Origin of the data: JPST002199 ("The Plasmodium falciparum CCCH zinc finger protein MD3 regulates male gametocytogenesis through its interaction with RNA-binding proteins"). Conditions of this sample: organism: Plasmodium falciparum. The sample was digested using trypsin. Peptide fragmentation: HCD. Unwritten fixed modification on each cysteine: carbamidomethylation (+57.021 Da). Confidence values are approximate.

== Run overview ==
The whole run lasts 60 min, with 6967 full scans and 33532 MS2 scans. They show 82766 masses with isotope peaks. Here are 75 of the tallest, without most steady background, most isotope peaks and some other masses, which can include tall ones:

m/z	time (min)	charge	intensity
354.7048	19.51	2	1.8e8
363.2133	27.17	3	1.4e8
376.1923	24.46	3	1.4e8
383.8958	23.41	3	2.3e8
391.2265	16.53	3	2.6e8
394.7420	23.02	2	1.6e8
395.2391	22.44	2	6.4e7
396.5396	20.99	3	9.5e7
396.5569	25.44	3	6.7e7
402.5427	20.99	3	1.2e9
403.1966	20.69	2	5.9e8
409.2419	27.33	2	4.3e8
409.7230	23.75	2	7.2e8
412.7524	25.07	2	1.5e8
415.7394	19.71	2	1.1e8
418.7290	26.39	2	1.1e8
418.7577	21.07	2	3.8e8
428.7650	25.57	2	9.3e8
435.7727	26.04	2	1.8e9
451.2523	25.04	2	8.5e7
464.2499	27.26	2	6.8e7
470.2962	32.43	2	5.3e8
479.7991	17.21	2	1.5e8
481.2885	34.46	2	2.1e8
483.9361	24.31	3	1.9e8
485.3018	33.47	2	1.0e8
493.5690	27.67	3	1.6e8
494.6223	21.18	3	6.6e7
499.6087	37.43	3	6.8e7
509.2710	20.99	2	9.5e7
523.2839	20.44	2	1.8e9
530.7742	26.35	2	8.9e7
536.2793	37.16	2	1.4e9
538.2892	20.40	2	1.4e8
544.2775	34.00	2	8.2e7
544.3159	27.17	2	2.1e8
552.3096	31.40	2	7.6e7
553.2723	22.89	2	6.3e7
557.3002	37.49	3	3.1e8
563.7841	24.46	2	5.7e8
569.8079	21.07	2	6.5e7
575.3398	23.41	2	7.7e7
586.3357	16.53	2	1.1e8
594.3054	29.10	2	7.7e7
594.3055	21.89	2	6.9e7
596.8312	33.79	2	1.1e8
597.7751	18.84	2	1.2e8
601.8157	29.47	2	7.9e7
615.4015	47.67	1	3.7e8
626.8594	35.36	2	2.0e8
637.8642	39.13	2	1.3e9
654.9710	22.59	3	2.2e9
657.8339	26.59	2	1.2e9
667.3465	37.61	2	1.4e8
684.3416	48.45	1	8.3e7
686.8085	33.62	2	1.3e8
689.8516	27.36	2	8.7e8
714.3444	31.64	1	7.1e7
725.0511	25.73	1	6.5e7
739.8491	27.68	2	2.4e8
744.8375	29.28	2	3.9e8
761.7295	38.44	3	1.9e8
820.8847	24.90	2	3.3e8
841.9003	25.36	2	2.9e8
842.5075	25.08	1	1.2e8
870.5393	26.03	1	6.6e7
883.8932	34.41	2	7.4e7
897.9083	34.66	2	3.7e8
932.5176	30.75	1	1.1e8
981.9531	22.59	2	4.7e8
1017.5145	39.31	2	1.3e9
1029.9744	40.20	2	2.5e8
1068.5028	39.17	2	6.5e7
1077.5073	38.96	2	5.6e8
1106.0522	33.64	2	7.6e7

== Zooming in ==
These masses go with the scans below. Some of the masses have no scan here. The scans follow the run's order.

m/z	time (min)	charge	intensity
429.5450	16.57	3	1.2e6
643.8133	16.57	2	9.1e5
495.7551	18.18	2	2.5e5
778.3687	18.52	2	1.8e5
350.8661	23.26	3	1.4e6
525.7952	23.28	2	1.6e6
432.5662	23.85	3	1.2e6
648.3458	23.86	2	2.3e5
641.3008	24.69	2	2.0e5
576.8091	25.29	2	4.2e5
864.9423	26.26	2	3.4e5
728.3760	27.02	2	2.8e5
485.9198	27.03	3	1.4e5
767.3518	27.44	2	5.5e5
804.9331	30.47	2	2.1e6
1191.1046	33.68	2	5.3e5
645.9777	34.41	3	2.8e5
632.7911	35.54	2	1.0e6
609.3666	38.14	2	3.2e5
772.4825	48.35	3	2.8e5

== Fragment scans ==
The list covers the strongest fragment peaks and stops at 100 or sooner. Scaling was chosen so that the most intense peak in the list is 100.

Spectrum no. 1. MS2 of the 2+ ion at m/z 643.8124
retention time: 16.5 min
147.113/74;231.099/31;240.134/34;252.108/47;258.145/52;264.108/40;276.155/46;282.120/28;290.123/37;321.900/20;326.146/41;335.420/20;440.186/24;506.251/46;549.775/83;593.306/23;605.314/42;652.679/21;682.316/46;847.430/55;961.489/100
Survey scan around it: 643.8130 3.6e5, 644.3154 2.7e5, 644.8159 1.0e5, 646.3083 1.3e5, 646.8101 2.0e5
Candidate: STHNLEVTEEK
P(correct): 99%
What each peak is: 147.113 = y1, 231.099 = internal TE, 252.108 = internal HN, 258.145 = y2-H2O, 276.155 = y2, 326.146 = b3, 440.186 = b4, 549.775 = y9²⁺, 605.314 = y5, 682.316 = b6, 961.489 = y8

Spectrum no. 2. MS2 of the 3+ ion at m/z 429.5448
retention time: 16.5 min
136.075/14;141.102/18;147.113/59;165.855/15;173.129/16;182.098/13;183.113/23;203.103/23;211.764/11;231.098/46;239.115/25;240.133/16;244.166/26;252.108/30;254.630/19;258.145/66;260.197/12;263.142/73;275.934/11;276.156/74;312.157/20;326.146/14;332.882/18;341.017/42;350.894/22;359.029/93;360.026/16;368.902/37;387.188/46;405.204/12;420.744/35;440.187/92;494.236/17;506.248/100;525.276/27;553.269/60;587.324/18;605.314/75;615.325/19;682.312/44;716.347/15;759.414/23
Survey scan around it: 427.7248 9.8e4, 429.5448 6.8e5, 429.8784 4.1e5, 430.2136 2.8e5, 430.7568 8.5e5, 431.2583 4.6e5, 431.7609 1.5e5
Same neutral mass as scan 1, in a different charge state and at about the same time. Shared peaks include scan 1's b3, b4, b6, y1, y2 and y5.
Candidate: STHNLEVTEEK
P(correct): 99%
What each peak is: 147.113 = y1, 203.103 = y3²⁺, 231.098 = internal TE, 239.115 = internal TH, 252.108 = internal HN, 258.145 = y2-H2O, 276.156 = y2, 326.146 = b3, 387.188 = y3-H2O, 405.204 = y3, 440.187 = b4, 494.236 = internal HNLE, 506.248 = y4, 525.276 = a5, 553.269 = b5, 605.314 = y5, 682.312 = b6, 716.347 = y6-H2O

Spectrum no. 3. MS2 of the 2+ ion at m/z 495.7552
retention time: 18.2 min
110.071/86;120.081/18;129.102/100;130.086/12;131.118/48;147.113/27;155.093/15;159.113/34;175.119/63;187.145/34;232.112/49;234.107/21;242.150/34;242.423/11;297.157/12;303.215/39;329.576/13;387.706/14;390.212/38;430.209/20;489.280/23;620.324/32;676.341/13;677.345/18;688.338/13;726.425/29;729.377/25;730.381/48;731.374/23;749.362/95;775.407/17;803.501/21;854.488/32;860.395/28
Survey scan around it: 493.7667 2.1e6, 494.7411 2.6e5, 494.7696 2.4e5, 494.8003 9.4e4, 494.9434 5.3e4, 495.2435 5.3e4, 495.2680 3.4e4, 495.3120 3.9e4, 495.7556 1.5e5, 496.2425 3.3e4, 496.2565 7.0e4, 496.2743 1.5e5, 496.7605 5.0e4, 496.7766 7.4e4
Candidate: LQEMVSQR
P(correct): 99%
What each peak is: 175.119 = y1, 242.150 = b2, 390.212 = y3, 430.209 = y7-H2O²⁺, 489.280 = y4, 620.324 = y5, 688.338 = b6, 749.362 = y6, 860.395 = y7-NH3

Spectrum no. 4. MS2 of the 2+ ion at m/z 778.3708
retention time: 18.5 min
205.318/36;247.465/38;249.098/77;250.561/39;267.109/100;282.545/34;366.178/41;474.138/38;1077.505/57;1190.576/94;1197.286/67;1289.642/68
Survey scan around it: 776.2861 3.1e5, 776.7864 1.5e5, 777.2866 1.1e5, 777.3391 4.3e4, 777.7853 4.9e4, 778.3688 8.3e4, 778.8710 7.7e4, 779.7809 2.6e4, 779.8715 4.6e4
Candidate: EHVLEEQDNSSIR
P(correct): 60%
What each peak is: 249.098 = b2-H2O, 267.109 = b2, 366.178 = b3, 1190.576 = y10, 1289.642 = y11

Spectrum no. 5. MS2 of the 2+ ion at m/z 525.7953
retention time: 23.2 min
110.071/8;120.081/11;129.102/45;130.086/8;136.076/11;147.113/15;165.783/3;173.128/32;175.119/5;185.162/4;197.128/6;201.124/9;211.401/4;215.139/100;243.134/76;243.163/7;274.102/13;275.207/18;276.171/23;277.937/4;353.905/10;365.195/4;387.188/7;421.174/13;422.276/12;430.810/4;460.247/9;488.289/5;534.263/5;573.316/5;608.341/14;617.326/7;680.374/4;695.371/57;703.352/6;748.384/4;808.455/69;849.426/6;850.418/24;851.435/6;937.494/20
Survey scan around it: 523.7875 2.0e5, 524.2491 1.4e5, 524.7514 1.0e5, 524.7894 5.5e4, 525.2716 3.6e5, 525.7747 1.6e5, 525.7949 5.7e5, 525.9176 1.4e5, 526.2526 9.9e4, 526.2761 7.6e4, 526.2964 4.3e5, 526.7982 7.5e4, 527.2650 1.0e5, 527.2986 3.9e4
Candidate: LEISGEFKK
P(correct): 99%
What each peak is: 120.081 = imm. F, 129.102 = y1-H2O, 130.086 = y1-NH3, 147.113 = y1, 173.128 = internal IS-CO, 201.124 = internal IS, 215.139 = a2, 243.134 = b2, 274.102 = internal SGE, 275.207 = y2, 276.171 = internal FK, 387.188 = internal EISG, 421.174 = internal SGEF, 422.276 = y3, 460.247 = y8-H2O²⁺, 608.341 = y5, 695.371 = y6, 808.455 = y7, 937.494 = y8

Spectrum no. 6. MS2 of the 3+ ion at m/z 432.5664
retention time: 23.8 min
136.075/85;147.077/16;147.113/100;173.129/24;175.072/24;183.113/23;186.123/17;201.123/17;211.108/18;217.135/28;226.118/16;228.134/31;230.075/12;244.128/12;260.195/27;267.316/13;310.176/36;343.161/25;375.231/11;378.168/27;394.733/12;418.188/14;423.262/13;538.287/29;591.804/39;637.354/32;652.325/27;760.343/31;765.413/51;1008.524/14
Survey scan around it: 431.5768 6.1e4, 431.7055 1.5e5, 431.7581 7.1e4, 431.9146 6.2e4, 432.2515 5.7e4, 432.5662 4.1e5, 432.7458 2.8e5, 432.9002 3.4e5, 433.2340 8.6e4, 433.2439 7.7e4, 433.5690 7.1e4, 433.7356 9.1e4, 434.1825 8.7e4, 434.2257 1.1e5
Candidate: ISSDKLNDLYK
P(correct): 99%
What each peak is: 136.075 = imm. Y, 147.077 = y2-NH3²⁺, 147.113 = y1, 173.129 = a2, 175.072 = internal SS, 183.113 = b2-H2O, 201.123 = b2, 228.134 = internal LN, 230.075 = internal ND, 244.128 = internal DK, 310.176 = y2, 343.161 = internal LND, 423.262 = y3, 538.287 = y4, 591.804 = y10²⁺, 652.325 = y5, 765.413 = y6

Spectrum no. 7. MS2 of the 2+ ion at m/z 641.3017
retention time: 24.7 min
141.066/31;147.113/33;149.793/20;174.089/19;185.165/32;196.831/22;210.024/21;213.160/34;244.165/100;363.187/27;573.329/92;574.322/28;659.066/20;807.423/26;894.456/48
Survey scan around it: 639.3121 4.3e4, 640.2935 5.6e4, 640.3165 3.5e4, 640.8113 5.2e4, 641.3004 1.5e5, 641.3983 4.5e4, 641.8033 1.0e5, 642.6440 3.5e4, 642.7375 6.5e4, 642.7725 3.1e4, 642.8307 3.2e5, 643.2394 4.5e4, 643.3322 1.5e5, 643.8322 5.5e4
Candidate: ADNSSSFPLSEK
P(correct): 90%
What each peak is: 147.113 = y1, 363.187 = y3, 573.329 = y5, 807.423 = y7, 894.456 = y8

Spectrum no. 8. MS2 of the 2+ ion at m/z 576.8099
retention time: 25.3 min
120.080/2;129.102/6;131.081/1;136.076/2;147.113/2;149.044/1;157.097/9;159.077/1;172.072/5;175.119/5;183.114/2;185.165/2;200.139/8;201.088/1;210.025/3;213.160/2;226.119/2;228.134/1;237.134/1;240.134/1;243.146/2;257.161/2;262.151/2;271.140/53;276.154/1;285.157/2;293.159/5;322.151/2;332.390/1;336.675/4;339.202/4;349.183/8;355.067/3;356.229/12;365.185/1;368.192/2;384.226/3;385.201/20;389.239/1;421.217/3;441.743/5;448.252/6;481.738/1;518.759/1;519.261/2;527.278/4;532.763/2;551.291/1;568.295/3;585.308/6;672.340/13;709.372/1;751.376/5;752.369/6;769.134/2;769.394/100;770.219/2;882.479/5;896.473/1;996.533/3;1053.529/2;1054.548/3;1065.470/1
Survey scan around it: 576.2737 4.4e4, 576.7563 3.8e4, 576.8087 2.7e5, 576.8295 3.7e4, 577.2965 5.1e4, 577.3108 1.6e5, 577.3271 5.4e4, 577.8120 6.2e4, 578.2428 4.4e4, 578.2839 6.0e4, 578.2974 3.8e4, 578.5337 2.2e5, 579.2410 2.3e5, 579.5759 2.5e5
Candidate: AAQIHQDTLR
P(correct): 30%
What each peak is: 175.119 = y1, 243.146 = a3, 271.140 = b3, 356.229 = a4, 384.226 = b4, 385.201 = y6²⁺, 441.743 = y7²⁺, 568.295 = prec-NH3²⁺, 752.369 = y6-NH3, 769.394 = y6, 882.479 = y7

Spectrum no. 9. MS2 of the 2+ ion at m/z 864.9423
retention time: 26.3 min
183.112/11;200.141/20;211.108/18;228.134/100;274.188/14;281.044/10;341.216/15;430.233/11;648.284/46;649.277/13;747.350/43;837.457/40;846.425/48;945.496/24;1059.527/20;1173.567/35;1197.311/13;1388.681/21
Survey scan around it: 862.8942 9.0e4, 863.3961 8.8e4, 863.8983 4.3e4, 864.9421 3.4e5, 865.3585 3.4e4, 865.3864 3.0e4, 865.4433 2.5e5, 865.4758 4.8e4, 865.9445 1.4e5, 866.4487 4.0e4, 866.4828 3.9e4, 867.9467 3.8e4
Candidate: LNISQNNVVVNEEEK
P(correct): 99%
What each peak is: 200.141 = a2, 211.108 = b2-NH3, 228.134 = b2, 341.216 = b3, 648.284 = y5, 747.350 = y6, 846.425 = y7, 945.496 = y8, 1059.527 = y9, 1173.567 = y10, 1388.681 = y12

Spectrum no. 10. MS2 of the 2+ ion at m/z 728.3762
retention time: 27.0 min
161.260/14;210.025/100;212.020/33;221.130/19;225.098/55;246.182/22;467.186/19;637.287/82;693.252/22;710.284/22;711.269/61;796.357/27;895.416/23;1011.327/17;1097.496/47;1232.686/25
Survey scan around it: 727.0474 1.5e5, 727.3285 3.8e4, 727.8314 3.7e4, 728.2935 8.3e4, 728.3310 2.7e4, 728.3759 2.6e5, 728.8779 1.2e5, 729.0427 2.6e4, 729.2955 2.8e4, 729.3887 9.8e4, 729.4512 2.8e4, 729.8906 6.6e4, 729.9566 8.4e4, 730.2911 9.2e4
Candidate: HSANGSLEVSDIVK
P(correct): 90%
What each peak is: 225.098 = b2, 246.182 = y2, 796.357 = b8, 895.416 = b9, 1097.496 = b11

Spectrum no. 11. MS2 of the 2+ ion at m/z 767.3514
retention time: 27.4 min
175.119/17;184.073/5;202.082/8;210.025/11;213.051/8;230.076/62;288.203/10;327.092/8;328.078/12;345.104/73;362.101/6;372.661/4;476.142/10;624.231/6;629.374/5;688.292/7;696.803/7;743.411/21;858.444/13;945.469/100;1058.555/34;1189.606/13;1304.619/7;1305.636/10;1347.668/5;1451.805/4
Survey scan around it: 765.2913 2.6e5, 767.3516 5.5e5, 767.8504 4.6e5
Candidate: NDDMISDNNNIIR
P(correct): 99%
What each peak is: 175.119 = y1, 202.082 = a2, 213.051 = b2-NH3, 230.076 = b2, 288.203 = y2, 327.092 = b3-H2O, 328.078 = b3-NH3, 345.104 = b3, 362.101 = internal DDM, 476.142 = b4, 629.374 = y5, 743.411 = y6, 858.444 = y7, 945.469 = y8, 1058.555 = y9, 1189.606 = y10, 1304.619 = y11

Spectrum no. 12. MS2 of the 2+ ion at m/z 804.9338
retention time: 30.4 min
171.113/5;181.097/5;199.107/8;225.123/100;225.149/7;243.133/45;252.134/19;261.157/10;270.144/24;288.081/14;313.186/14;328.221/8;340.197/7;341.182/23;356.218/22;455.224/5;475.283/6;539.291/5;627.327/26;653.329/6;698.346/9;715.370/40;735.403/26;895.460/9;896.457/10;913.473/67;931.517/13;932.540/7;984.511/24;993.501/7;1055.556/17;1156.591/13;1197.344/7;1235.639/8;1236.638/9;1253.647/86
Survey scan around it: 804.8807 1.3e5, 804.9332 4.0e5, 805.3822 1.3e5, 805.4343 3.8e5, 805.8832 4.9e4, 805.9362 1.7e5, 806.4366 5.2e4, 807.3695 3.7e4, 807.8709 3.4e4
Candidate: (+42.01)-SLLPTAAPTPNKDNK
P(correct): 99%
What each peak is: 171.113 = internal PT-CO, 181.097 = internal PT-H2O, 199.107 = internal PT, 225.123 = b2-H2O, 243.133 = b2, 252.134 = internal PTA-H2O, 261.157 = y2, 270.144 = internal PTA, 328.221 = a3, 340.197 = internal PNK, 341.182 = internal PTAA, 356.218 = b3, 455.224 = internal PNKD, 627.327 = y12²⁺, 653.329 = internal PTPNKD, 698.346 = y6-NH3, 715.370 = y6, 895.460 = y8-H2O, 896.457 = y8-H2O M+1, 913.473 = y8, 984.511 = y9, 1055.556 = y10, 1156.591 = y11, 1235.639 = y12-H2O, 1236.638 = y12-H2O M+1, 1253.647 = y12

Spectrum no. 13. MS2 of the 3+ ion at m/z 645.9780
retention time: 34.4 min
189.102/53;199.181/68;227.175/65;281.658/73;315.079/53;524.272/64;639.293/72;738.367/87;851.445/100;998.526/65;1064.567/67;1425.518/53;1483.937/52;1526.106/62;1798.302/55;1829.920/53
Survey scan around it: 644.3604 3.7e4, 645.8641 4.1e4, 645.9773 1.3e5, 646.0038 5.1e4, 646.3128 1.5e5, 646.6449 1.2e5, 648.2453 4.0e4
Candidate: KSM(+15.99)NIM(+15.99)NSFLVDTFEK
P(correct): 90%
What each peak is: 524.272 = y4, 639.293 = y5, 738.367 = y6, 851.445 = y7, 998.526 = y8

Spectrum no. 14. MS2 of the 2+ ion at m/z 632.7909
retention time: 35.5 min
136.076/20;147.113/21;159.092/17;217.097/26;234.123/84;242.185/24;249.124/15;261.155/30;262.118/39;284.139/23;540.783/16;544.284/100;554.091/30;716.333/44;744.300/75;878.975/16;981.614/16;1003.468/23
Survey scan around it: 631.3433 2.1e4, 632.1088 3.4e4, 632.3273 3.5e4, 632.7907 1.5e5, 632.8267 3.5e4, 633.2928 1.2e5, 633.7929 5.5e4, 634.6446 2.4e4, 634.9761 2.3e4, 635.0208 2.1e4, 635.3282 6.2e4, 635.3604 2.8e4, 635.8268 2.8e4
Candidate: NFTWGDPWNK
P(correct): 99%
What each peak is: 147.113 = y1, 159.092 = imm. W, 234.123 = a2, 249.124 = internal FT, 261.155 = y2, 262.118 = b2, 284.139 = internal PW, 544.284 = y4, 716.333 = y6, 1003.468 = y8

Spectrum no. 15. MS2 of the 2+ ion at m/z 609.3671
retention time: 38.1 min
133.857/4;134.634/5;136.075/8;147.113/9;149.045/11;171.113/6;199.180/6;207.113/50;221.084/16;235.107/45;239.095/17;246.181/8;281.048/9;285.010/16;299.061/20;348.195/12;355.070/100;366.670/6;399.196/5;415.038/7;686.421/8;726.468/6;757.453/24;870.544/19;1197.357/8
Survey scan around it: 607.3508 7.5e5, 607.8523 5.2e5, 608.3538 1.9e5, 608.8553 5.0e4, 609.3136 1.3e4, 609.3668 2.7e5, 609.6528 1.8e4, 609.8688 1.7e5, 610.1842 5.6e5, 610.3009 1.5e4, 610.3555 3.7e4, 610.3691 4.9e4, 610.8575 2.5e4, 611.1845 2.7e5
Candidate: SFLIANNVLVK
P(correct): 99%
What each peak is: 147.113 = y1, 207.113 = a2, 235.107 = b2, 246.181 = y2, 348.195 = b3, 399.196 = internal ANNV, 686.421 = y6, 757.453 = y7, 870.544 = y8

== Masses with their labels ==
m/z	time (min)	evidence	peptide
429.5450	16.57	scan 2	STHNLEVTEEK
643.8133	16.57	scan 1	STHNLEVTEEK
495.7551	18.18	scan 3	LQEMVSQR
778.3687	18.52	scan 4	EHVLEEQDNSSIR (uncertain)
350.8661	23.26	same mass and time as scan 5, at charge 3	LEISGEFKK
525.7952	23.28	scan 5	LEISGEFKK
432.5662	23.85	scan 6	ISSDKLNDLYK
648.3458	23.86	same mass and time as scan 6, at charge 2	ISSDKLNDLYK
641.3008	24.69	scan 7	ADNSSSFPLSEK
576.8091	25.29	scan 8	AAQIHQDTLR (only a guess)
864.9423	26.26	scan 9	LNISQNNVVVNEEEK
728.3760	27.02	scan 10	HSANGSLEVSDIVK
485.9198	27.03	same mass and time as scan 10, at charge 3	HSANGSLEVSDIVK
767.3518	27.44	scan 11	NDDMISDNNNIIR
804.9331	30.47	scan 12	(+42.01)-SLLPTAAPTPNKDNK
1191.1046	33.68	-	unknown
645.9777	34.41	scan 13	KSM(+15.99)NIM(+15.99)NSFLVDTFEK
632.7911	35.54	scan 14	NFTWGDPWNK
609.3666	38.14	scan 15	SFLIANNVLVK
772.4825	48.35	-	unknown